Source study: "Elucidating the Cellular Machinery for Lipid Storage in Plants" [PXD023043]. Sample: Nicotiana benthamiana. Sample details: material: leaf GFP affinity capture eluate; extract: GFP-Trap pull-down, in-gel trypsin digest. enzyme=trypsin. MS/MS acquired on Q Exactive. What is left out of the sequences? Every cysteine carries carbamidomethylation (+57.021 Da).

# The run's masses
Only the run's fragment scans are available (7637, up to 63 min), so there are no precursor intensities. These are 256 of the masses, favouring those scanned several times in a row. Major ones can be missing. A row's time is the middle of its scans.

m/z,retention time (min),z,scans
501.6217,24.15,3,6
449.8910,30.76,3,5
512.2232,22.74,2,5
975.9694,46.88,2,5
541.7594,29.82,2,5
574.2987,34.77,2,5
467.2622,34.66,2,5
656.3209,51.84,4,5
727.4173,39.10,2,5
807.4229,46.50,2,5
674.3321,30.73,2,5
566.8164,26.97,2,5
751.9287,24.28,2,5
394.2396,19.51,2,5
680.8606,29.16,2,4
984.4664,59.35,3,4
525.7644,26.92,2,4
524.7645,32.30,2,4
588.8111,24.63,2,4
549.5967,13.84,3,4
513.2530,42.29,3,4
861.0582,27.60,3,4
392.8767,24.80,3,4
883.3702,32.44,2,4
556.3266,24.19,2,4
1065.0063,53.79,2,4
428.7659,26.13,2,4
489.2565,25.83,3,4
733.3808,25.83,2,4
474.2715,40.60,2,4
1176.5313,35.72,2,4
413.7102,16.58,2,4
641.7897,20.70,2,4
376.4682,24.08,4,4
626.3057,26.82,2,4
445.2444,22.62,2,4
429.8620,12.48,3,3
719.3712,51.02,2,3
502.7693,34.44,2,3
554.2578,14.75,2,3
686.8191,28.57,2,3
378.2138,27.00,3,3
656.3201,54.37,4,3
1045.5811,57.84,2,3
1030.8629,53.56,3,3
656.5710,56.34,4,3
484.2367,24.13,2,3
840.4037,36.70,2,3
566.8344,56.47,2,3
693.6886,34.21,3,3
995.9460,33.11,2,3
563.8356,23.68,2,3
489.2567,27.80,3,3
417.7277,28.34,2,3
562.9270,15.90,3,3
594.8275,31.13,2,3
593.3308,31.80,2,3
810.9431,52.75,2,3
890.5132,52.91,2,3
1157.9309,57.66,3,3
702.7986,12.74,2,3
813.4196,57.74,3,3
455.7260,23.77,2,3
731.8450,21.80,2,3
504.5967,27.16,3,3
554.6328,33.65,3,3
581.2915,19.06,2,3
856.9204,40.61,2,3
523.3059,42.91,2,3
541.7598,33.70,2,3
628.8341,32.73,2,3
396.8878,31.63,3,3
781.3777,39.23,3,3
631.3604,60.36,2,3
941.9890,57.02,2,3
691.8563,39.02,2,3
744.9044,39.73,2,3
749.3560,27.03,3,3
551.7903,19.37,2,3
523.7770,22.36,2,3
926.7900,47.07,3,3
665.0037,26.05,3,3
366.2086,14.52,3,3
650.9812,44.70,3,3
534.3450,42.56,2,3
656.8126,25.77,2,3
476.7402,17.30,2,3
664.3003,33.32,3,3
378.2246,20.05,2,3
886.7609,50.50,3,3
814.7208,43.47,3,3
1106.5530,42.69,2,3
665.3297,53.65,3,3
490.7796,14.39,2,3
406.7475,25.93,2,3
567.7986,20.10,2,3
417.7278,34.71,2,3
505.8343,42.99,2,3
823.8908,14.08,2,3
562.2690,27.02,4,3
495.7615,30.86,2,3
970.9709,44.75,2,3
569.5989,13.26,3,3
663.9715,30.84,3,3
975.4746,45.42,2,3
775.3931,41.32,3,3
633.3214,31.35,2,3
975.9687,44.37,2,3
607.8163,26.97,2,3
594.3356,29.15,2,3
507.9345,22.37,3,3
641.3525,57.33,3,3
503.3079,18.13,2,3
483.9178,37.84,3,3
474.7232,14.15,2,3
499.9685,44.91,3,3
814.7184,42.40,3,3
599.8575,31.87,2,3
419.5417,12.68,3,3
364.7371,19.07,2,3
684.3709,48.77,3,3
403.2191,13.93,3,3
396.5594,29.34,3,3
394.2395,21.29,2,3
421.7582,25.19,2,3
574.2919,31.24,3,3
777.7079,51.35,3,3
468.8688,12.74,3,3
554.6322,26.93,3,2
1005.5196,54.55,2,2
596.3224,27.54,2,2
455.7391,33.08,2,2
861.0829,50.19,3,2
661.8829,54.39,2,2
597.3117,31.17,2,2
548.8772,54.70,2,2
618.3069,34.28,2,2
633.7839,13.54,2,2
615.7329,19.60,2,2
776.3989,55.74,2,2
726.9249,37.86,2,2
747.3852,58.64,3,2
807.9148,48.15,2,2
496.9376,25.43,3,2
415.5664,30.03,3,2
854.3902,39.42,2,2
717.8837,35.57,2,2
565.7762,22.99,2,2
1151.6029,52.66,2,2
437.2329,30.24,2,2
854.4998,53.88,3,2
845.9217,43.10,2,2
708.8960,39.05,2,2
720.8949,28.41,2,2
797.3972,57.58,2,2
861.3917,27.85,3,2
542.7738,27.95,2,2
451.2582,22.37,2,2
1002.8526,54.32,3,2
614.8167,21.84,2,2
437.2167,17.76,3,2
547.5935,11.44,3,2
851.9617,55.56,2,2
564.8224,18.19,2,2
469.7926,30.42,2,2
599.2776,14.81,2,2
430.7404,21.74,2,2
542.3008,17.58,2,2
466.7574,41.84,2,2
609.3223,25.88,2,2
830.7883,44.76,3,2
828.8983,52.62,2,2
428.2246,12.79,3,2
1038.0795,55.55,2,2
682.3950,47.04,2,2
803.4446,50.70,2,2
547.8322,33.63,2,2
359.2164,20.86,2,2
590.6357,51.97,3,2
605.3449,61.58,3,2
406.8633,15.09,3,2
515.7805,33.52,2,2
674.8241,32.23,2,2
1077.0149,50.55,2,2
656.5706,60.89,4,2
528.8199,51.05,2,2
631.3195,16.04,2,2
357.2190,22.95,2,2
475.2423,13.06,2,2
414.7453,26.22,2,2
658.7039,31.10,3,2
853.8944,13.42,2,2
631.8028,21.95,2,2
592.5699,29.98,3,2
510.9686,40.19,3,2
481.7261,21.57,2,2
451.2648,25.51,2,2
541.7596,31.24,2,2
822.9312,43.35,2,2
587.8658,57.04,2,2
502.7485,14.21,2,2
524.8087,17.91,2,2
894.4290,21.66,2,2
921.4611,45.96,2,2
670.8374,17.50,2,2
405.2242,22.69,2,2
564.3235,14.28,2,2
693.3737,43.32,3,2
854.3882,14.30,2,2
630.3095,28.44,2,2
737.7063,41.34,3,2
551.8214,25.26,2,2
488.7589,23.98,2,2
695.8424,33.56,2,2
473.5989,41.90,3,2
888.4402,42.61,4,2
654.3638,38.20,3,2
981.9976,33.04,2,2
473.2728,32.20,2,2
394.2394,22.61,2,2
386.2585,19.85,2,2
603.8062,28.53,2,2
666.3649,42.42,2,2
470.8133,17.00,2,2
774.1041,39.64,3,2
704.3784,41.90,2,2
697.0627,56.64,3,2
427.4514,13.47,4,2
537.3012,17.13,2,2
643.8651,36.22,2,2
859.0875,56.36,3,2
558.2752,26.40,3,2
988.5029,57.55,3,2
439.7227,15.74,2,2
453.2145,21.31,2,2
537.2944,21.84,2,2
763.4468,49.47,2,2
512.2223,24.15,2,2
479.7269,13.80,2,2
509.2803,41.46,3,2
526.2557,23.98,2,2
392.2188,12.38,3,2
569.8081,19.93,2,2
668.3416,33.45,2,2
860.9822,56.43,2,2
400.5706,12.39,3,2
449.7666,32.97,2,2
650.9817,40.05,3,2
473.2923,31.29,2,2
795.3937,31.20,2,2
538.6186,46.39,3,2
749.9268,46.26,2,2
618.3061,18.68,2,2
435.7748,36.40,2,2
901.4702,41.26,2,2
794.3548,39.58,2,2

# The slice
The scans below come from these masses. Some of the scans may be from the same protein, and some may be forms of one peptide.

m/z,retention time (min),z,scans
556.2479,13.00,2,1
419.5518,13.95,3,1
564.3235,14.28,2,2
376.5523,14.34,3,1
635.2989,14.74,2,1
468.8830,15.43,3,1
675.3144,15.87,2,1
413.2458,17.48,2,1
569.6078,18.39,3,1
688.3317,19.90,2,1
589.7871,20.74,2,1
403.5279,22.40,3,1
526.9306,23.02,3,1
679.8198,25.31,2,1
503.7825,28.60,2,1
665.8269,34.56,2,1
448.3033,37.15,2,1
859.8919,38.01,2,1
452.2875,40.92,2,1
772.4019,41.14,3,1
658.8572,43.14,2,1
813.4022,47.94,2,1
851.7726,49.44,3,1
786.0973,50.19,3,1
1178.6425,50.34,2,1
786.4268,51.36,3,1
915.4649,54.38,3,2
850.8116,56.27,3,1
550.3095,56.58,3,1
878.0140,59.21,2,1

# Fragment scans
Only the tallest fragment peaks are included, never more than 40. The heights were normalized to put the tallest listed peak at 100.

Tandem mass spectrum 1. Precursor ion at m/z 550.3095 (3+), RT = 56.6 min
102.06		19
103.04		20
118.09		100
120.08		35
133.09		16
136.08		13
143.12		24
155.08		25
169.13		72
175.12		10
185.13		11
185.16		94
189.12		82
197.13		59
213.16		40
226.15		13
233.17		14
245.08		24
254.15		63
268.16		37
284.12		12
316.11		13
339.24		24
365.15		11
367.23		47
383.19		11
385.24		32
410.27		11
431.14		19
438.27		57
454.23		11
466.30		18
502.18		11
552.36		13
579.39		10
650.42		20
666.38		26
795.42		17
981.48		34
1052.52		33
Proposed sequence: VLPGVIALDEADAPVAV (confidence 0.99)
Peaks accounted for: y1 = 118.09 | a2 = 185.16 | y2 = 189.12 | int(PV-CO) = 169.13 | int(PGV) = 254.15 | int(PV) = 197.13 | int(PGVIA) = 438.27 | b4 = 367.23 | b2 = 213.16 | int(LPG) = 268.16 | y10-H2O = 981.48 | y11-H2O = 1052.52 | y4 = 385.24 | int(PG) = 155.08 | a4 = 339.24 | int(DE) = 245.08 | b7 = 650.42 | immonium E = 102.06 | int(DEAD) = 431.14 | b5 = 466.30 | int(DEA) = 316.11 | int(DAP) = 284.12 | int(IA) = 185.13 | int(DAPV) = 383.19 | b6 = 579.39

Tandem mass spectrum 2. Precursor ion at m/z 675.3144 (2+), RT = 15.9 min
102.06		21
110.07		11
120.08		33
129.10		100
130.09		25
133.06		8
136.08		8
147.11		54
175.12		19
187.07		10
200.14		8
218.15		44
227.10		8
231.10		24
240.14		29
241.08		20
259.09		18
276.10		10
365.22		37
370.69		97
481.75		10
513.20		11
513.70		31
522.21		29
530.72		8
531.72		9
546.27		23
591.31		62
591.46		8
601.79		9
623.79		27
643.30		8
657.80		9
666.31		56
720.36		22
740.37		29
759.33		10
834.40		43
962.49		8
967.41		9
Proposed sequence: EEEKNEPEFAK (confidence 0.99)
Peaks accounted for: y1-H2O = 129.10 | y5 = 591.31 | parent-H2O++ = 666.31 | y1 = 147.11 | y2 = 218.15 | y7 = 834.40 | y3 = 365.22 | immonium F = 120.08 | y1-NH3 = 130.09 | a2 = 231.10 | y9++ = 546.27 | y6 = 720.36 | a1 = 102.06 | b2-H2O = 241.08 | b2 = 259.09 | y8++ = 481.75 | y10-H2O++ = 601.79 | b8-H2O = 967.41 | y2-H2O = 200.14 | int(EP) = 227.10 | y8 = 962.49

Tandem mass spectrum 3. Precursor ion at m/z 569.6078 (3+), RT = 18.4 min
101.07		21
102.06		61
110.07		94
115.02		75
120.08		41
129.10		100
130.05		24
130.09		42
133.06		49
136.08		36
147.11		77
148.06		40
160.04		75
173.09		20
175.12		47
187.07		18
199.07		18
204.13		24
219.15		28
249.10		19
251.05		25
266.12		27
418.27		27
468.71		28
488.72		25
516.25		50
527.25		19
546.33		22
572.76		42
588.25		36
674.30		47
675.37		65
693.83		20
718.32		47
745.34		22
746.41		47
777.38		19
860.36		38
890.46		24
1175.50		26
Proposed sequence: KAEDTEADTAEQSAIK (confidence 0.99)
Peaks accounted for: y1-H2O = 129.10 | y1 = 147.11 | y6 = 675.37 | immonium E = 102.06 | y7 = 746.41 | b6 = 674.30 | y1-NH3 = 130.09 | b8 = 860.36 | y4 = 418.27 | b7 = 745.34 | y5 = 546.33 | immonium Q = 101.07 | b5-H2O = 527.25

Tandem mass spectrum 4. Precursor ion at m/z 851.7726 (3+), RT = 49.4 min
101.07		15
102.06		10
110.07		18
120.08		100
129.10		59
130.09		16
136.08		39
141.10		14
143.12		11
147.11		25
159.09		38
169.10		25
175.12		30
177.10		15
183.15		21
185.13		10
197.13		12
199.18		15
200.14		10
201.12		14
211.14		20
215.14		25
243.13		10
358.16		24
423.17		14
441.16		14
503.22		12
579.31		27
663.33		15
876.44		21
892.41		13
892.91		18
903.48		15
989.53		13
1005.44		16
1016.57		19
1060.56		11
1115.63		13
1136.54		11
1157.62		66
Proposed sequence: LYQM(+15.99)QANGTLLFPAINVNDSVTK (confidence 0.90)
Peaks accounted for: immonium F = 120.08 | y11 = 1157.62 | y1-H2O = 129.10 | immonium Y = 136.08 | y11++ = 579.31 | y1 = 147.11 | int(PA) = 169.10 | int(TL) = 215.14 | y8 = 876.44 | y1-NH3 = 130.09 | b9-H2O = 1005.44 | y6 = 663.33 | immonium Q = 101.07 | int(PA-CO) = 141.10 | int(VT) = 201.12 | y9 = 989.53 | int(TL-H2O) = 197.13 | y10 = 1060.56 | b10 = 1136.54 | int(AI) = 185.13

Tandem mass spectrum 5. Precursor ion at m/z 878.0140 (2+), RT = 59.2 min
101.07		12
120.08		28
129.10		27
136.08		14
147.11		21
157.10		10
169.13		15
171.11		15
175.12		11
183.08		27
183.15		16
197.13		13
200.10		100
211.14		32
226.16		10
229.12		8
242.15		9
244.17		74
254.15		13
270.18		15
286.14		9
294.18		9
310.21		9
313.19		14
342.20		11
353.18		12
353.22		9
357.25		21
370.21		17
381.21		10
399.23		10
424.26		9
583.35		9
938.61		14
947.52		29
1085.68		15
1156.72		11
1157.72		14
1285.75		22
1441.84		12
Proposed sequence: AQLGVEAFANALLVIPK selected as M+1 (confidence 0.99)
Peaks accounted for: b2 = 200.10 | y2 = 244.17 | int(IP) = 211.14 | immonium F = 120.08 | b2-NH3 = 183.08 | y1-H2O = 129.10 | y12 = 1285.75 | y3 = 357.25 | y1 = 147.11 | b4 = 370.21 | int(IP-CO) = 183.15 | y10 = 1085.68 | int(LG) = 171.11 | int(LGV) = 270.18 | b3 = 313.19 | y11 M+1 = 1157.72 | y14 = 1441.84 | immonium Q = 101.07 | b4-NH3 = 353.18 | y11 = 1156.72 | int(LGVE) = 399.23 | y2-H2O = 226.16 | int(GV) = 157.10 | int(VIP) = 310.21 | int(GVE) = 286.14 | int(QL) = 242.15 | int(VE) = 229.12

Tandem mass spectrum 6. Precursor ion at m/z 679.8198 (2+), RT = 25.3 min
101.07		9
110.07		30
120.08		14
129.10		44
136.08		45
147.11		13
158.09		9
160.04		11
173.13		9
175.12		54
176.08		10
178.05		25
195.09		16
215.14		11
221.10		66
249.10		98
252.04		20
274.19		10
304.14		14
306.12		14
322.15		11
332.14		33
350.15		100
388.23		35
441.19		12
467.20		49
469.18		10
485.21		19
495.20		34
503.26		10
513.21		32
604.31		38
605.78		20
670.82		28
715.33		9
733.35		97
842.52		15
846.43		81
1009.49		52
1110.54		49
Proposed sequence: (-17.03)-QHTYIETDNVR (confidence 0.99)
Peaks accounted for: b3 = 350.15 | b2 = 249.10 | y6 = 733.35 | y7 = 846.43 | a2 = 221.10 | y1 = 175.12 | y8 = 1009.49 | y9 = 1110.54 | immonium Y = 136.08 | y5 = 604.31 | y3 = 388.23 | b4-H2O = 495.20 | b3-H2O = 332.14 | b4 = 513.21 | immonium H = 110.07 | parent-H2O++ = 670.82 | a4 = 485.21 | a3 = 322.15 | y2 = 274.19 | y4 = 503.26 | y6-H2O = 715.33 | y1-NH3 = 158.09 | immonium Q = 101.07

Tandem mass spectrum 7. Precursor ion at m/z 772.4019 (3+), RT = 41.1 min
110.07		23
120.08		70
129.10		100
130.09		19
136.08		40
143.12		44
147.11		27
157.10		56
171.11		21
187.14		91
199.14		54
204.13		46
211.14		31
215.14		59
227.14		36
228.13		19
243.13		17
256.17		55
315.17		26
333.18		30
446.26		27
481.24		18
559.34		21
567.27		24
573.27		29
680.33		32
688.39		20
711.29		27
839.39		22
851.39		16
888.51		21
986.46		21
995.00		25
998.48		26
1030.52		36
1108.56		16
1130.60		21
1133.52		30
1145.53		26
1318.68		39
Proposed sequence: VGVASVM(+15.99)SHISTGGGASLELLEGK (confidence 0.99)
Peaks accounted for: a2 = 129.10 | int(LE-CO) = 215.14 | b2 = 157.10 | b3 = 256.17 | y2 = 204.13 | int(VA-CO) = 143.12 | y14 = 1318.68 | y21++ = 1030.52 | y3 = 333.18 | y1 = 147.11 | y4 = 446.26 | y3-H2O = 315.17 | y20++ = 995.00 | immonium H = 110.07 | y12 = 1130.60 | y8 = 888.51 | int(VA) = 171.11 | y5 = 559.34 | y6 = 688.39 | int(GVA) = 228.13 | y1-NH3 = 130.09 | int(LE) = 243.13 | y23++ = 1108.56

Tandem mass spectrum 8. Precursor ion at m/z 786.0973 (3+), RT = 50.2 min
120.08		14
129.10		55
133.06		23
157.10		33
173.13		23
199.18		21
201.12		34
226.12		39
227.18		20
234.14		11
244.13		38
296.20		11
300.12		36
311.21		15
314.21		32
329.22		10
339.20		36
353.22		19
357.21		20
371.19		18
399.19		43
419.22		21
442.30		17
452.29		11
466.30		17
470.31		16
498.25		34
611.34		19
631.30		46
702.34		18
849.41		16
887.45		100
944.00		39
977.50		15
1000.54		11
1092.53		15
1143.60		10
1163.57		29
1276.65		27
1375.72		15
Proposed sequence: GVSLLLPSDVVIADKFAPDANSK (confidence 0.99)
Peaks accounted for: y17++ = 887.45 | a2 = 129.10 | y6 = 631.30 | int(PSDV) = 399.19 | y18++ = 944.00 | b3-H2O = 226.12 | b3 = 244.13 | b4-H2O = 339.20 | int(PSD) = 300.12 | int(SL) = 201.12 | int(PSDVV) = 498.25 | b2 = 157.10 | int(SLL) = 314.21 | y11 = 1163.57 | y12 = 1276.65 | int(SL-CO) = 173.13 | int(LL-CO) = 199.18 | y4 = 419.22 | b4 = 357.21 | int(LL) = 227.18 | int(PSDVVI) = 611.34 | y7 = 702.34 | y8 = 849.41 | y10 = 1092.53 | y9 = 977.50 | y13 = 1375.72 | immonium F = 120.08 | b5-H2O = 452.29 | y2 = 234.14 | y19++ = 1000.54 | int(SLL-H2O) = 296.20 | a4 = 329.22

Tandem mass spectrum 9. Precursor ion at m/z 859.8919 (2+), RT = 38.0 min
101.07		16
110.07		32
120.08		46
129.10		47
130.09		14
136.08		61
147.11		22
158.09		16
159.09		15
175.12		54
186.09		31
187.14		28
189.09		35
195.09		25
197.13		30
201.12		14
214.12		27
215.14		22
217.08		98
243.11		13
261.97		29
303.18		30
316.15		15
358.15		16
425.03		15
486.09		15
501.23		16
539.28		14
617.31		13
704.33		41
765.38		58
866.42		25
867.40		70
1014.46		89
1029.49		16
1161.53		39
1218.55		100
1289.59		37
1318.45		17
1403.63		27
Proposed sequence: SEVNAGFFYSNAEQR (confidence 0.99)
Peaks accounted for: y10 = 1218.55 | b2 = 217.08 | y8 = 1014.46 | y7 = 867.40 | immonium Y = 136.08 | y1 = 175.12 | immonium F = 120.08 | y6 = 704.33 | y9 = 1161.53 | y11 = 1289.59 | a2 = 189.09 | int(NA) = 186.09 | y2 = 303.18 | y12 = 1403.63 | int(VN) = 214.12 | b5 = 501.23 | y1-NH3 = 158.09 | immonium Q = 101.07 | b3 = 316.15 | int(NAG) = 243.11 | y5 = 617.31

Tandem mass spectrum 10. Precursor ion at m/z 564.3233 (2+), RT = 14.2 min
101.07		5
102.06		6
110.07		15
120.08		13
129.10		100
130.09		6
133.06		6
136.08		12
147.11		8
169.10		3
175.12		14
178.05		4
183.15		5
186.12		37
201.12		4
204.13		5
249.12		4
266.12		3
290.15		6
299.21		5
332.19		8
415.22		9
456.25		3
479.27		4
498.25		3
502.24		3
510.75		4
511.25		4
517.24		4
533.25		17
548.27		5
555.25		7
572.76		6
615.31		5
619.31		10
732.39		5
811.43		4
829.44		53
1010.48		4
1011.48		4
Proposed sequence: LGKPIATDAGGK (confidence 0.99)
Peaks accounted for: y1-H2O = 129.10 | y9 = 829.44 | y2-H2O = 186.12 | y7 = 619.31 | y9++ = 415.22 | y1 = 147.11 | y4 = 332.19 | y1-NH3 = 130.09 | y2 = 204.13 | b3 = 299.21 | y8 = 732.39 | y6 = 548.27 | y10++ = 479.27 | y9-H2O = 811.43 | y6-NH3++ = 266.12 | int(PIATD) = 498.25

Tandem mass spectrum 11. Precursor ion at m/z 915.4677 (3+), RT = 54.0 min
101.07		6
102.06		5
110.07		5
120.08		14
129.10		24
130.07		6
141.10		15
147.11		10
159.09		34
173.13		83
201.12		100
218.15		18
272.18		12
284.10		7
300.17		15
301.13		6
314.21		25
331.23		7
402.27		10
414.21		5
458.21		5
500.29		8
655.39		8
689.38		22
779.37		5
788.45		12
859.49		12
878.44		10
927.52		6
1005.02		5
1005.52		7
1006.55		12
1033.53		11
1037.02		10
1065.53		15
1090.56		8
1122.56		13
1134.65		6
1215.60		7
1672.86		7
Proposed sequence: TVIWNGPM(+15.99)GVFEFDKFAVGTEAIAK selected as M+1 (confidence 0.98)
Peaks accounted for: b2 = 201.12 | a2 = 173.13 | immonium W = 159.09 | b3 = 314.21 | y1-H2O = 129.10 | y7 = 689.38 | y2 = 218.15 | y20++ = 1065.53 | int(IW) = 300.17 | immonium F = 120.08 | y21++ = 1122.56 | y8 = 788.45 | int(IW-CO) = 272.18 | y10 = 1006.55 | y9 = 859.49 | y20-CH4SO++ = 1033.53 | y19++ = 1037.02 | y1 = 147.11 | y4 = 402.27 | b4 = 500.29 | y21-CH4SO++ = 1090.56 | y15 = 1672.86 | y19-CH4SO++ M+1 = 1005.52 | y3 = 331.23 | y22++ = 1215.60 | int(WN) = 301.13 | y11 = 1134.65 | int(IWN) = 414.21 | immonium E = 102.06 | y19-CH4SO++ = 1005.02

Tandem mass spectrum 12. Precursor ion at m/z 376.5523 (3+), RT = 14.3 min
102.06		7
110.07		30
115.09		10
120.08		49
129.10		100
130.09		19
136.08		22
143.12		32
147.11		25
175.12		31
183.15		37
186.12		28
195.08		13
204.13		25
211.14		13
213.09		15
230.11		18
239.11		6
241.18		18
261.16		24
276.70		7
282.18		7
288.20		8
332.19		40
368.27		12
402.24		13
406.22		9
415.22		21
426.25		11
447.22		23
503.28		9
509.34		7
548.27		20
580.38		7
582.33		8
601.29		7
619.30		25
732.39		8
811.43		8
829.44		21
The same neutral mass as scan 10, in a different charge state and at about the same time. Recurring here: that scan's y1, y2, y4, y6, y7, y8, y9 and y9++.
Proposed sequence: LGKPIATDAGGK (confidence 0.99)
Peaks accounted for: y1-H2O = 129.10 | y4 = 332.19 | int(PI-CO) = 183.15 | a2 = 143.12 | y2-H2O = 186.12 | y2 = 204.13 | y7 = 619.30 | y1 = 147.11 | y3 = 261.16 | y5 = 447.22 | y9 = 829.44 | y9++ = 415.22 | y6 = 548.27 | y1-NH3 = 130.09 | int(PI) = 211.14 | y9-H2O++ = 406.22 | y9-H2O = 811.43 | y8 = 732.39 | y7-H2O = 601.29 | b3-NH3 = 282.18 | b5 = 509.34 | b6 = 580.38

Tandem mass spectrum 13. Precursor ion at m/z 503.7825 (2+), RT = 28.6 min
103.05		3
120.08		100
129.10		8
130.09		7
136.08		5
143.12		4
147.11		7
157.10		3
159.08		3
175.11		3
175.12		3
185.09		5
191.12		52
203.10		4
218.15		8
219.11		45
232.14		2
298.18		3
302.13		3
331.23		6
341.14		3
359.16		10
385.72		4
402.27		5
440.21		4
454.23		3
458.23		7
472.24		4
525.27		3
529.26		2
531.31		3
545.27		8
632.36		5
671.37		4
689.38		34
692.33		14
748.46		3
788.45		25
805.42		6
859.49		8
Proposed sequence: FAVGTEAIAK (confidence 0.99)
Peaks accounted for: immonium F = 120.08 | a2 = 191.12 | b2 = 219.11 | y7 = 689.38 | y8 = 788.45 | int(GTEA) = 359.16 | y1-H2O = 129.10 | y2 = 218.15 | y9 = 859.49 | y1-NH3 = 130.09 | y1 = 147.11 | y3 = 331.23 | y4 = 402.27 | y6 = 632.36 | y7-H2O = 671.37 | y8-H2O++ = 385.72 | int(VG) = 157.10 | int(GT) = 159.08 | int(TEA) = 302.13 | y5 = 531.31

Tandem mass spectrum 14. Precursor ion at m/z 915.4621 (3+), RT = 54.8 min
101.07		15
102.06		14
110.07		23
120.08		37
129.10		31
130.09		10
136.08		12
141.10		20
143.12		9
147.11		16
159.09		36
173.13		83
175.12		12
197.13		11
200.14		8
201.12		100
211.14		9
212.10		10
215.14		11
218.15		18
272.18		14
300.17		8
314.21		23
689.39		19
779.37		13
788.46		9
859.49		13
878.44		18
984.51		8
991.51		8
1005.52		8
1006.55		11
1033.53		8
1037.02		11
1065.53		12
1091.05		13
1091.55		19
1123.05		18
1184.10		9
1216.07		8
Against scan 13, the neutral mass is about 1737.81 Da heavier. The peaks in common include that scan's y1, y2, y7, y8 and y9.
Proposed sequence: TVIWN(+0.98)GPM(+15.99)GVFEFDKFAVGTEAIAK (confidence 0.90)
Peaks accounted for: b2 = 201.12 | a2 = 173.13 | immonium F = 120.08 | immonium W = 159.09 | y1-H2O = 129.10 | b3 = 314.21 | y7 = 689.39 | y21-CH4SO++ M+1 = 1091.55 | y2 = 218.15 | y21++ = 1123.05 | y1 = 147.11 | int(IW-CO) = 272.18 | immonium E = 102.06 | y9 = 859.49 | y21-CH4SO++ = 1091.05 | y20++ = 1065.53 | y10 = 1006.55 | y19++ = 1037.02 | y1-NH3 = 130.09 | y8 = 788.46 | int(IW) = 300.17 | y20-CH4SO++ = 1033.53 | y22++ = 1216.07 | y2-H2O = 200.14

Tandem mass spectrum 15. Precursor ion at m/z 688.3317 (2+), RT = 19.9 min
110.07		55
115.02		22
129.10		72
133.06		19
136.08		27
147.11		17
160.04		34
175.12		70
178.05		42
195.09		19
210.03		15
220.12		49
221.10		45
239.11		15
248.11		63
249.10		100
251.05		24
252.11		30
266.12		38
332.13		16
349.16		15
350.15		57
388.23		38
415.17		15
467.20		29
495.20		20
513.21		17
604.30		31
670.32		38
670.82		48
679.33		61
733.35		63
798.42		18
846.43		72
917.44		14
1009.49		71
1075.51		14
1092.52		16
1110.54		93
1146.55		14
Against scan 6, the neutral mass is about 17.02 Da heavier. The peaks in common include that scan's y1, y3, y5, y6, y7, y8 and y9. Moved by the same mass: scan 6's b2 to 266.12.
Proposed sequence: QHTYIETDNVR (confidence 0.99)
Peaks accounted for: b2-NH3 = 249.10 | y9 = 1110.54 | y7 = 846.43 | y8 = 1009.49 | y1 = 175.12 | b2-H2O = 248.11 | y6 = 733.35 | parent-H2O++ = 679.33 | b3-NH3 = 350.15 | immonium H = 110.07 | int(HT-H2O) = 221.10 | y3 = 388.23 | b2 = 266.12 | y5 = 604.30 | immonium Y = 136.08 | b4-NH3 = 513.21 | b3-H2O = 349.16 | int(HT) = 239.11

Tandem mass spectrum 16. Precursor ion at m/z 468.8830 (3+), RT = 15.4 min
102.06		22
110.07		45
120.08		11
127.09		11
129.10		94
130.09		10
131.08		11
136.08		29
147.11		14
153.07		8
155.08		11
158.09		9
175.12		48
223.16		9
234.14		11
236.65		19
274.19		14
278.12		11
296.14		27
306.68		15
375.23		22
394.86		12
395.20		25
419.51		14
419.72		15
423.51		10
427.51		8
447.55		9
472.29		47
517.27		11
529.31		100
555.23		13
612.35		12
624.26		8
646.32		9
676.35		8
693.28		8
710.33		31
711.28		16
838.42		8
Proposed sequence: SAHVCSSM(+15.99)GPSIR (confidence 0.99)
Peaks accounted for: y5 = 529.31 | y1 = 175.12 | y4 = 472.29 | immonium H = 110.07 | b3 = 296.14 | b4 = 395.20 | y3 = 375.23 | y4++ = 236.65 | b7-H2O = 711.28 | b5 = 555.23 | y6-CH4SO = 612.35 | int(GP) = 155.08 | int(GP-CO) = 127.09 | a2 = 131.08 | b5++ = 278.12 | parent-CH4SO+++ = 447.55 | y1-NH3 = 158.09 | y6 = 676.35 | b6-H2O = 624.26

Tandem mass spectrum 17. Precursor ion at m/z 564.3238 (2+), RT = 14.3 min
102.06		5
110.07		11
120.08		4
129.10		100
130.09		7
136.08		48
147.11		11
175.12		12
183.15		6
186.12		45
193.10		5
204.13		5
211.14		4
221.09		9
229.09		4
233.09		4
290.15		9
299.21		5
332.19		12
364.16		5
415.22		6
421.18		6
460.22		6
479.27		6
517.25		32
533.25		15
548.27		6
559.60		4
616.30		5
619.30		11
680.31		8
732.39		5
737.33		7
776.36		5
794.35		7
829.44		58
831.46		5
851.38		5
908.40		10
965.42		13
The same precursor as scan 10 and at about the same time. Recurring here: scan 10's y2, y4, y6, y7, y8, y9, y9++ and y10++.
Proposed sequence: LGKPIATDAGGK (confidence 0.99)
Peaks accounted for: y1-H2O = 129.10 | y9 = 829.44 | y2-H2O = 186.12 | y4 = 332.19 | y7 = 619.30 | y1 = 147.11 | y1-NH3 = 130.09 | y9++ = 415.22 | y6 = 548.27 | y10++ = 479.27 | y8 = 732.39 | y2 = 204.13 | b3 = 299.21

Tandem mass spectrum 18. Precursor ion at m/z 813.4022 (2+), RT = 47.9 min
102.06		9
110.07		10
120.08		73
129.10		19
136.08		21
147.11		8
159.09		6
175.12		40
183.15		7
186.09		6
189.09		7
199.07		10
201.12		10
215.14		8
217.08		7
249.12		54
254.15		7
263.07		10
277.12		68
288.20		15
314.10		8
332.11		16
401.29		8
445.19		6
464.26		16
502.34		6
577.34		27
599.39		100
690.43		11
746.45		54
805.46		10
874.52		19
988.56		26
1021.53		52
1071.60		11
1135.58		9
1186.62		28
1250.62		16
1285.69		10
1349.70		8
Proposed sequence: FEVDM(+15.99)NQFPTLLR (confidence 0.99)
Peaks accounted for: y5 = 599.39 | immonium F = 120.08 | b2 = 277.12 | a2 = 249.12 | y6 = 746.45 | y1 = 175.12 | y10-CH4SO = 1186.62 | y8 = 988.56 | y7 = 874.52 | y10 = 1250.62 | y2 = 288.20 | int(DM(+15.99)) = 263.07 | y11-CH4SO = 1285.69 | y9 = 1135.58 | immonium E = 102.06 | y3 = 401.29 | int(TL) = 215.14 | y11 = 1349.70 | y4 = 502.34

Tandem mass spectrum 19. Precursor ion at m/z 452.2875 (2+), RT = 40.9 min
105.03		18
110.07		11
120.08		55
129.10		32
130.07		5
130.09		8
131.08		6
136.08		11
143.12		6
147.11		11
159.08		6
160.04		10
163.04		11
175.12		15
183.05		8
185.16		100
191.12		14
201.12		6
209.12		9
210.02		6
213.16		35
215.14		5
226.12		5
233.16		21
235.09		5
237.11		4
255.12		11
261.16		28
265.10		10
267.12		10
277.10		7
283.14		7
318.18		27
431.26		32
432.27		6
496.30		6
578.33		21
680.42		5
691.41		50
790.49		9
Proposed sequence: LVLFLGNK (confidence 0.99)
Peaks accounted for: a2 = 185.16 | immonium F = 120.08 | y6 = 691.41 | b2 = 213.16 | y4 = 431.26 | y1-H2O = 129.10 | y2 = 261.16 | y3 = 318.18 | y5 = 578.33 | y1 = 147.11 | y7 = 790.49 | y1-NH3 = 130.09

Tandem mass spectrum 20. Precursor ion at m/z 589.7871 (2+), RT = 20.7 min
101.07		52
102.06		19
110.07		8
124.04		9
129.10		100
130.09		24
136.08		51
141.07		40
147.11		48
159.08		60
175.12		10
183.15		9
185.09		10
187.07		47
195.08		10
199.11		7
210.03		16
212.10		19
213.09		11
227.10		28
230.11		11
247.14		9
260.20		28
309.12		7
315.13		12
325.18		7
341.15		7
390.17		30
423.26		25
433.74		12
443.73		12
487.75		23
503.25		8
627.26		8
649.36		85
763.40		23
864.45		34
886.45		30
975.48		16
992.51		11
Proposed sequence: GEQTNPEYLK (confidence 0.99)
Peaks accounted for: y1-H2O = 129.10 | y5 = 649.36 | a2 = 159.08 | immonium Q = 101.07 | immonium Y = 136.08 | y1 = 147.11 | b2 = 187.07 | y7 = 864.45 | int(PEY) = 390.17 | y2 = 260.20 | int(PE) = 227.10 | y3 = 423.26 | y1-NH3 = 130.09 | y6 = 763.40 | y8-H2O++ = 487.75 | int(NP) = 212.10 | immonium E = 102.06 | y8-NH3 = 975.48 | b3 = 315.13 | y8 = 992.51 | int(QT) = 230.11 | int(PEYL) = 503.25 | int(PE-CO) = 199.11 | y5++ = 325.18 | int(NPE) = 341.15

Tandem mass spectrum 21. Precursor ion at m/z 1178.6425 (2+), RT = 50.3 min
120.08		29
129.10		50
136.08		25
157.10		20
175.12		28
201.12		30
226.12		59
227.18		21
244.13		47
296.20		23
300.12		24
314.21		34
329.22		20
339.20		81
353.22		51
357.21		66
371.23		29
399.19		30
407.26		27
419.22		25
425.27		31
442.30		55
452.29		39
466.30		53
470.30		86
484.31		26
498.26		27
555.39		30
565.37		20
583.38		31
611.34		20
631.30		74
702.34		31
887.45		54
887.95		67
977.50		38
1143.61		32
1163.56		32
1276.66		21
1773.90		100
The same neutral mass as scan 8, at another charge and at about the same time. The peaks in common include that scan's b4, y4, y6, y7, y9, y11, y12 and y17++.
Proposed sequence: GVSLLLPSDVVIADKFAPDANSK (confidence 0.99)
Peaks accounted for: y17 = 1773.90 | b5 = 470.30 | b4-H2O = 339.20 | y6 = 631.30 | y17++ M+1 = 887.95 | b4 = 357.21 | b3-H2O = 226.12 | a5 = 442.30 | y17++ = 887.45 | a2 = 129.10 | b3 = 244.13 | b5-H2O = 452.29 | y9 = 977.50 | int(SLL) = 314.21 | y11 = 1163.56 | b6 = 583.38 | y7 = 702.34 | a6 = 555.39 | int(PSDV) = 399.19 | int(SL) = 201.12 | immonium F = 120.08 | int(PSDVV) = 498.26 | y4 = 419.22 | int(PSD) = 300.12 | int(SLL-H2O) = 296.20 | y12 = 1276.66 | int(LL) = 227.18 | a4 = 329.22 | b2 = 157.10 | int(PSDVVI) = 611.34 | b6-H2O = 565.37

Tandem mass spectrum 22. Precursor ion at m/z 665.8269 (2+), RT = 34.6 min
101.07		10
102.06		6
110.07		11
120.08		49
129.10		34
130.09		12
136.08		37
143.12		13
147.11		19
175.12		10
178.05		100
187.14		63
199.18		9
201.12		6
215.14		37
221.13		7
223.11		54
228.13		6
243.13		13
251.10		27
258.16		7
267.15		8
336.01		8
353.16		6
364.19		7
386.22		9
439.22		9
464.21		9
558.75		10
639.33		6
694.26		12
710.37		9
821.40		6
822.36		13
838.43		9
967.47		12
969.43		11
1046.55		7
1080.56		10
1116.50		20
Proposed sequence: SYLEQASLYEK (confidence 0.99)
Peaks accounted for: a2 = 223.11 | immonium Y = 136.08 | y1-H2O = 129.10 | b2 = 251.10 | y1 = 147.11 | y8 = 967.47 | y1-NH3 = 130.09 | y9 = 1080.56 | immonium Q = 101.07 | y6 = 710.37 | y3 = 439.22 | y7 = 838.43 | b3 = 364.19 | y7-NH3 = 821.40 | y5 = 639.33 | immonium E = 102.06

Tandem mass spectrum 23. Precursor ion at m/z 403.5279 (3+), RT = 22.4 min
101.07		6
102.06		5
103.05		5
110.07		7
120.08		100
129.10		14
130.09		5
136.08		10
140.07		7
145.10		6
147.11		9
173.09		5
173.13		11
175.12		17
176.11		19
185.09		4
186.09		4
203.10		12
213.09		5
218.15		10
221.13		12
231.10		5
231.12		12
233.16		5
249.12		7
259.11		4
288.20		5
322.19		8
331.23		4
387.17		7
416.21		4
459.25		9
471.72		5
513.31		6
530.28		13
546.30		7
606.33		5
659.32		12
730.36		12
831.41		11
Proposed sequence: FTETAEAHFR (confidence 0.99)
Peaks accounted for: immonium F = 120.08 | y1 = 175.12 | y4 = 530.28 | int(TE-CO) = 203.10 | y5 = 659.32 | a2 = 221.13 | y6 = 730.36 | y7 = 831.41 | y3 = 459.25 | y2 = 322.19 | immonium H = 110.07 | b2 = 249.12 | int(TA-CO) = 145.10 | int(TE-H2O) = 213.09 | immonium E = 102.06 | int(TE) = 231.10 | int(TA) = 173.09 | y8-H2O++ = 471.72 | y7++ = 416.21

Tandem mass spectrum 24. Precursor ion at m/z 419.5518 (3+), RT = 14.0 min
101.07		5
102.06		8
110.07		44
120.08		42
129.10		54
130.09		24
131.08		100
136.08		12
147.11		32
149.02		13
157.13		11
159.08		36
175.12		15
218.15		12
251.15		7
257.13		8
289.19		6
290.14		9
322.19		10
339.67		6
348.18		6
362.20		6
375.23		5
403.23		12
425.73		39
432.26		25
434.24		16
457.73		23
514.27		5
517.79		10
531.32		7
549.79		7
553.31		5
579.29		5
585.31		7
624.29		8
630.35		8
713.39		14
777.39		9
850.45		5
Proposed sequence: SAALHM(+15.99)NINAAK (confidence 0.99)
Peaks accounted for: a2 = 131.08 | y1-H2O = 129.10 | immonium H = 110.07 | y8-CH4SO++ = 425.73 | b2 = 159.08 | y1 = 147.11 | y1-NH3 = 130.09 | y8++ = 457.73 | y7-CH4SO = 713.39 | y2 = 218.15 | y4 = 403.23 | int(ALH) = 322.19 | y10-CH4SO++ = 517.79 | y7 = 777.39 | y6 = 630.35 | y10++ = 549.79 | y11++ = 585.31 | int(LH) = 251.15 | y3 = 289.19 | y9++ = 514.27 | y11-CH4SO++ = 553.31 | y8-CH4SO = 850.45

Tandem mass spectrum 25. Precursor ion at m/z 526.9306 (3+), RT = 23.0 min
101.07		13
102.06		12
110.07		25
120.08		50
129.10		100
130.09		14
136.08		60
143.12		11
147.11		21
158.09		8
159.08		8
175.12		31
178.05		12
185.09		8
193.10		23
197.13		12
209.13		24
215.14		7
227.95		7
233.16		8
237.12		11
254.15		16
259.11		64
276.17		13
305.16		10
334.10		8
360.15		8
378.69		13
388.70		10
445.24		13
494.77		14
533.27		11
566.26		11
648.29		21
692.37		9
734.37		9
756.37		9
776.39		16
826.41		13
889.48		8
Proposed sequence: NPDTYVLKDQETR (confidence 0.99)
Peaks accounted for: immonium Y = 136.08 | y1 = 175.12 | y5 = 648.29 | y6 = 776.39 | y8++ = 494.77 | y7++ = 445.24 | y2 = 276.17 | immonium Q = 101.07 | immonium E = 102.06 | y4 = 533.27 | y6++ = 388.70 | y1-NH3 = 158.09 | y7 = 889.48

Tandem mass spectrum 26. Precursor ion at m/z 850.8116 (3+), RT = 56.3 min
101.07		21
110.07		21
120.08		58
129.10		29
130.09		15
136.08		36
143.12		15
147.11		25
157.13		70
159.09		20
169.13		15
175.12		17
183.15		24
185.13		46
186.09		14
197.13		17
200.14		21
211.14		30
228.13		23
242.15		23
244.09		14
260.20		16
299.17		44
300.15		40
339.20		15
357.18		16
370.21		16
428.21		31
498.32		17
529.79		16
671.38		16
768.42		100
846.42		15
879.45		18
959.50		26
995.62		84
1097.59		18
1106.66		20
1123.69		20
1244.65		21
Proposed sequence: AINYQAANIVAANIQPLQNLAVLK (confidence 0.90)
Peaks accounted for: y9 = 995.62 | a2 = 157.13 | b2 = 185.13 | b3 = 299.17 | immonium Y = 136.08 | y1-H2O = 129.10 | b9 = 959.50 | y1 = 147.11 | int(VAA) = 242.15 | immonium Q = 101.07 | y10 = 1123.69 | y10-NH3 = 1106.66 | y9++ = 498.32 | y2 = 260.20 | int(AANI) = 370.21 | int(IQP) = 339.20 | y1-NH3 = 130.09 | b8 = 846.42

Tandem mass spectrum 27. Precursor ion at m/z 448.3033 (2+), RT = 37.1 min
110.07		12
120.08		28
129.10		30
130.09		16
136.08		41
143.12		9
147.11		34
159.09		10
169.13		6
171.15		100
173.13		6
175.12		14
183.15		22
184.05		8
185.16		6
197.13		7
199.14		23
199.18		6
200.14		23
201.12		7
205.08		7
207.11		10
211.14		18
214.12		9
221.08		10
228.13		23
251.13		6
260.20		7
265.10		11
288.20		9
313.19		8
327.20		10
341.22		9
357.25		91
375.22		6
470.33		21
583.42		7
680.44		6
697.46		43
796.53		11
Proposed sequence: VVNILPIK (confidence 0.99)
Peaks accounted for: a2 = 171.15 | y3 = 357.25 | y6 = 697.46 | y1 = 147.11 | y1-H2O = 129.10 | int(NI) = 228.13 | b2 = 199.14 | int(NI-CO) = 200.14 | int(LP-CO) = 183.15 | y4 = 470.33 | int(LP) = 211.14 | y1-NH3 = 130.09 | y7 = 796.53 | int(VNI) = 327.20 | int(NIL) = 341.22 | int(VN) = 214.12 | b3 = 313.19 | y5 = 583.42 | y2 = 260.20 | y6-NH3 = 680.44

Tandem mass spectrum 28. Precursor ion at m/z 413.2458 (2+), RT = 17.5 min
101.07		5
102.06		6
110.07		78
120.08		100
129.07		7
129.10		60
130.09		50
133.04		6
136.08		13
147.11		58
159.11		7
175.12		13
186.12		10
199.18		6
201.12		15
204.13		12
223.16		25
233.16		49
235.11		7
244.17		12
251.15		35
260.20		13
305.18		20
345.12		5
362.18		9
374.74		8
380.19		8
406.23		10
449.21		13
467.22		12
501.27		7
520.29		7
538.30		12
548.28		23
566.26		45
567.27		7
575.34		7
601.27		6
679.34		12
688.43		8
Proposed sequence: HLESVIK (confidence 0.99)
Peaks accounted for: immonium H = 110.07 | y1-H2O = 129.10 | y1 = 147.11 | y1-NH3 = 130.09 | b2 = 251.15 | a2 = 223.16 | b5-H2O = 548.28 | y2 = 260.20 | b4-H2O = 449.21 | b4 = 467.22 | b3-H2O = 362.18 | y6 = 688.43 | b3 = 380.19 | y5 = 575.34 | immonium E = 102.06

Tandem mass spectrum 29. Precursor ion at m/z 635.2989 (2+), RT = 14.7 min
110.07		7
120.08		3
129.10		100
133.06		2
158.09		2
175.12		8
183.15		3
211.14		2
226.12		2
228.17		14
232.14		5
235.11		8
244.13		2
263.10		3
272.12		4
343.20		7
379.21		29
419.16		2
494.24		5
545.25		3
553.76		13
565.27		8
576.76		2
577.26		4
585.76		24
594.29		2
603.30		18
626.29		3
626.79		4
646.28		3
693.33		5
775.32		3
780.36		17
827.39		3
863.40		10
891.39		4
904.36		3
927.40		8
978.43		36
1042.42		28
Proposed sequence: VKDM(+15.99)SQADFGR (confidence 0.99)
Peaks accounted for: y9-CH4SO = 978.43 | y3 = 379.21 | y9 = 1042.42 | y10++ = 585.76 | parent-CH4SO++ = 603.30 | y7 = 780.36 | b2 = 228.17 | y10-CH4SO++ = 553.76 | y8-CH4SO = 863.40 | int(DF-CO) = 235.11 | y1 = 175.12 | y5 = 565.27 | y8 = 927.40 | b3 = 343.20 | y6 = 693.33 | y4 = 494.24 | y2 = 232.14 | b8 = 891.39 | parent-NH3++ = 626.79 | immonium F = 120.08 | b8-CH4SO = 827.39 | parent-H2O++ = 626.29 | int(DF) = 263.10 | y10-H2O++ = 576.76 | int(KD) = 244.13 | b2-NH3 = 211.14 | y1-NH3 = 158.09

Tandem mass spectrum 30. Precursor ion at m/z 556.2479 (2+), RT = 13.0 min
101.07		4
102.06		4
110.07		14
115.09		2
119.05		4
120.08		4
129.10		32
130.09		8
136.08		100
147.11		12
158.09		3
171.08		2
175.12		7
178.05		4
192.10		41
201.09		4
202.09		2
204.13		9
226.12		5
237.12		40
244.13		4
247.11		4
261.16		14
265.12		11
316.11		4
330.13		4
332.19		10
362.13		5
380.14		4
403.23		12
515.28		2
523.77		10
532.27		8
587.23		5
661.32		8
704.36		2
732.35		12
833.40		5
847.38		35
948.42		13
Proposed sequence: YTDAEEAANK (confidence 0.99)
Peaks accounted for: immonium Y = 136.08 | a2 = 237.12 | y8 = 847.38 | y1-H2O = 129.10 | y2 = 261.16 | y9 = 948.42 | y1 = 147.11 | y4 = 403.23 | y7 = 732.35 | b2 = 265.12 | y3 = 332.19 | y1-NH3 = 130.09 | y5 = 532.27 | y6 = 661.32 | b3-H2O = 362.13 | int(AEE) = 330.13 | b2-H2O = 247.11 | int(AE) = 201.09 | int(DAE) = 316.11 | y2-NH3 = 244.13 | b3 = 380.14 | immonium E = 102.06

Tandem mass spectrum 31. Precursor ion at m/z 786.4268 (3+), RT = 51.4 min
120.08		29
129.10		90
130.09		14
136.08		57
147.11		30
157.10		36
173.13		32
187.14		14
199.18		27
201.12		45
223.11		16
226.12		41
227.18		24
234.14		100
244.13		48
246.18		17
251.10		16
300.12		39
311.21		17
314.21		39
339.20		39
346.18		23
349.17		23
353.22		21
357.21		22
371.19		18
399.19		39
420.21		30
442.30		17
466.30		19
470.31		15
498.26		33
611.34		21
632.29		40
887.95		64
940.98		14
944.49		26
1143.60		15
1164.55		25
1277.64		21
Relative to scan 21, this peptide measures about 0.99 Da heavier. Recurring here: scan 21's b2, b3 and b4. Shifted by that mass, divided by the ion's charge: that scan's y4 to 420.21, y6 to 632.29, y11 to 1164.55, y12 to 1277.64, y17++ to 887.95.
Proposed sequence: GVSLLLPSDVVIADKFAPDAN(+0.98)SK (confidence 0.99)
Peaks accounted for: y2 = 234.14 | a2 = 129.10 | y17++ = 887.95 | b3 = 244.13 | int(SL) = 201.12 | b3-H2O = 226.12 | y6 = 632.29 | int(PSD) = 300.12 | b4-H2O = 339.20 | int(SLL) = 314.21 | b2 = 157.10 | int(PSDVV) = 498.26 | int(SL-CO) = 173.13 | y4 = 420.21 | y1 = 147.11 | immonium F = 120.08 | int(LL-CO) = 199.18 | y18++ = 944.49 | y11 = 1164.55 | int(LL) = 227.18 | y3 = 349.17 | b4 = 357.21 | int(PSDVVI) = 611.34 | y12 = 1277.64 | y1-NH3 = 130.09

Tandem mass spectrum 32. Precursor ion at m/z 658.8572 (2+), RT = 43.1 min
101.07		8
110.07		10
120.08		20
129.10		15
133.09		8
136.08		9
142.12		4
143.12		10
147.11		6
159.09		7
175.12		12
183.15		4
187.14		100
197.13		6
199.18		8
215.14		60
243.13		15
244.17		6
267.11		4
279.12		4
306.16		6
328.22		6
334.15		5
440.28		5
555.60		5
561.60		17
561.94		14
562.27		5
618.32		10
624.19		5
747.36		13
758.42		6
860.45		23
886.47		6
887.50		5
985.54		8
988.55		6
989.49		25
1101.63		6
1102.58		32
Proposed sequence: TIIELENELSR (confidence 0.99)
Peaks accounted for: a2 = 187.14 | b2 = 215.14 | y9 = 1102.58 | y8 = 989.49 | y7 = 860.45 | int(IE) = 243.13 | y6 = 747.36 | y1 = 175.12 | y5 = 618.32 | b2-H2O = 197.13 | b3 = 328.22

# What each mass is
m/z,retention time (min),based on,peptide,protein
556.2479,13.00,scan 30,YTDAEEAANK,Tetratricopeptide repeat protein 38 (A0A1U7W5X7)
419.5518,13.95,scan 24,SAALHM(+15.99)NINAAK,T-complex protein 1 subunit zeta-like isoform X1 (A0A1U7XPS8)
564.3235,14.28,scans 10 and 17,LGKPIATDAGGK,Dynamin-related protein 5A (A0A1U7V1G4)
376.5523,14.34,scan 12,LGKPIATDAGGK,Dynamin-related protein 5A (A0A1U7V1G4)
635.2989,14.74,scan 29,VKDM(+15.99)SQADFGR,SAHH
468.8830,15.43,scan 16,SAHVCSSM(+15.99)GPSIR,Ribosomal protein (A0A1U7X7B8)
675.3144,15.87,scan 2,EEEKNEPEFAK,"Phosphoglycerate kinase, chloroplastic (Q42961)"
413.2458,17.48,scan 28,HLESVIK,Dynamin-related protein 5A (A0A1U7V1G4)
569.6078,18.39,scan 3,KAEDTEADTAEQSAIK,AP-2 complex subunit alpha (A0A1U7VXH4)
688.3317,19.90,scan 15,QHTYIETDNVR,Coatomer subunit delta (A0A1U7WQT8)
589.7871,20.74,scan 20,GEQTNPEYLK,glutathione transferase (A0A1U7WX02)
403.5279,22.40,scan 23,FTETAEAHFR,Ribosomal protein (A0A1U7X7B8)
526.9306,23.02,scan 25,NPDTYVLKDQETR,Lysine--tRNA ligase (A0A1U7WKX1)
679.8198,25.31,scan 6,(-17.03)-QHTYIETDNVR,Coatomer subunit delta (A0A1U7WQT8)
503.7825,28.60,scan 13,FAVGTEAIAK,"Phosphoglycerate kinase, chloroplastic (Q42961)"
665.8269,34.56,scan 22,SYLEQASLYEK,Tetratricopeptide repeat protein 38 (A0A1U7W5X7)
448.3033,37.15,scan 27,VVNILPIK,Coatomer subunit delta (A0A1U7WQT8)
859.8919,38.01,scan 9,SEVNAGFFYSNAEQR,T-complex protein 1 subunit zeta-like isoform X1 (A0A1U7XPS8)
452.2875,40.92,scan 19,LVLFLGNK,AP-2 complex subunit alpha (A0A1U7VXH4)
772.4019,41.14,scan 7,VGVASVM(+15.99)SHISTGGGASLELLEGK,"Phosphoglycerate kinase, chloroplastic (Q42961)"
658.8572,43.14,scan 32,TIIELENELSR,Dynamin-related protein 5A (A0A1U7V1G4)
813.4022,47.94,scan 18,FEVDM(+15.99)NQFPTLLR,glutathione transferase (A0A1U7WX02)
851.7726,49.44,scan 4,LYQM(+15.99)QANGTLLFPAINVNDSVTK,SAHH
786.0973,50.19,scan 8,GVSLLLPSDVVIADKFAPDANSK,"Phosphoglycerate kinase, chloroplastic (Q42961)"
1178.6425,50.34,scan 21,GVSLLLPSDVVIADKFAPDANSK,"Phosphoglycerate kinase, chloroplastic (Q42961)"
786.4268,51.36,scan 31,GVSLLLPSDVVIADKFAPDAN(+0.98)SK,"Phosphoglycerate kinase, chloroplastic (Q42961)"
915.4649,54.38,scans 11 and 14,TVIWNGPM(+15.99)GVFEFDKFAVGTEAIAK selected as M+1,"Phosphoglycerate kinase, chloroplastic (Q42961)"
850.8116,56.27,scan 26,AINYQAANIVAANIQPLQNLAVLK,a variant or close relative of glutathione transferase (A0A1U7WX02)
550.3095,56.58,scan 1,VLPGVIALDEADAPVAV,"Phosphoglycerate kinase, chloroplastic (Q42961)"
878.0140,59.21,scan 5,AQLGVEAFANALLVIPK selected as M+1,T-complex protein 1 subunit zeta-like isoform X1 (A0A1U7XPS8)

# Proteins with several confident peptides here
- Scans 1, 2, 7, 8, 11, 13, 14, 21 and 31: 6 peptides of Phosphoglycerate kinase, chloroplastic (Q42961, Nicotiana tabacum). These scans cover residues 200-210, 336-358, 391-415 and 441-481 of its 481 residues.
- Scans 3 and 19: 2 peptides of AP-2 complex subunit alpha (LOC104220490, A0A1U7VXH4, Nicotiana sylvestris). These scans cover residues 606-621 and 783-790 of its 1020 residues.
- Scans 4 and 29: 2 peptides of Adenosylhomocysteinase (SAHH, P68172, Nicotiana sylvestris). These scans cover residues 16-26 and 213-235 of its 485 residues.
- Scans 5, 9 and 24: 3 peptides of T-complex protein 1 subunit zeta-like isoform X1 (LOC104238847, A0A1U7XPS8, Nicotiana sylvestris). These scans cover residues 16-27, 245-259 and 437-453 of its 535 residues.
- Scans 6, 15 and 27: 2 peptides of Coatomer subunit delta (LOC104231067, A0A1U7WQT8, Nicotiana sylvestris). These scans cover residues 45-55 and 502-509 of its 530 residues.
- Scans 10, 12, 17, 28 and 32: 3 peptides of Dynamin-related protein 5A (LOC104214162, A0A1U7V1G4, Nicotiana sylvestris). These scans cover residues 289-295 and 308-330 of its 609 residues.
- Scans 16 and 23: 2 peptides of Ribosomal protein (LOC104235851, A0A1U7X7B8, Nicotiana sylvestris). These scans cover residues 141-150 and 314-326 of its 340 residues.
- Scans 18, 20 and 26: 3 peptides of glutathione transferase (LOC104231772, A0A1U7WX02, Nicotiana sylvestris) or of its close relatives.
- Scans 22 and 30: 2 peptides of Tetratricopeptide repeat protein 38 (LOC104220802, A0A1U7W5X7, Nicotiana sylvestris). These scans cover residues 79-89 and 173-182 of its 467 residues.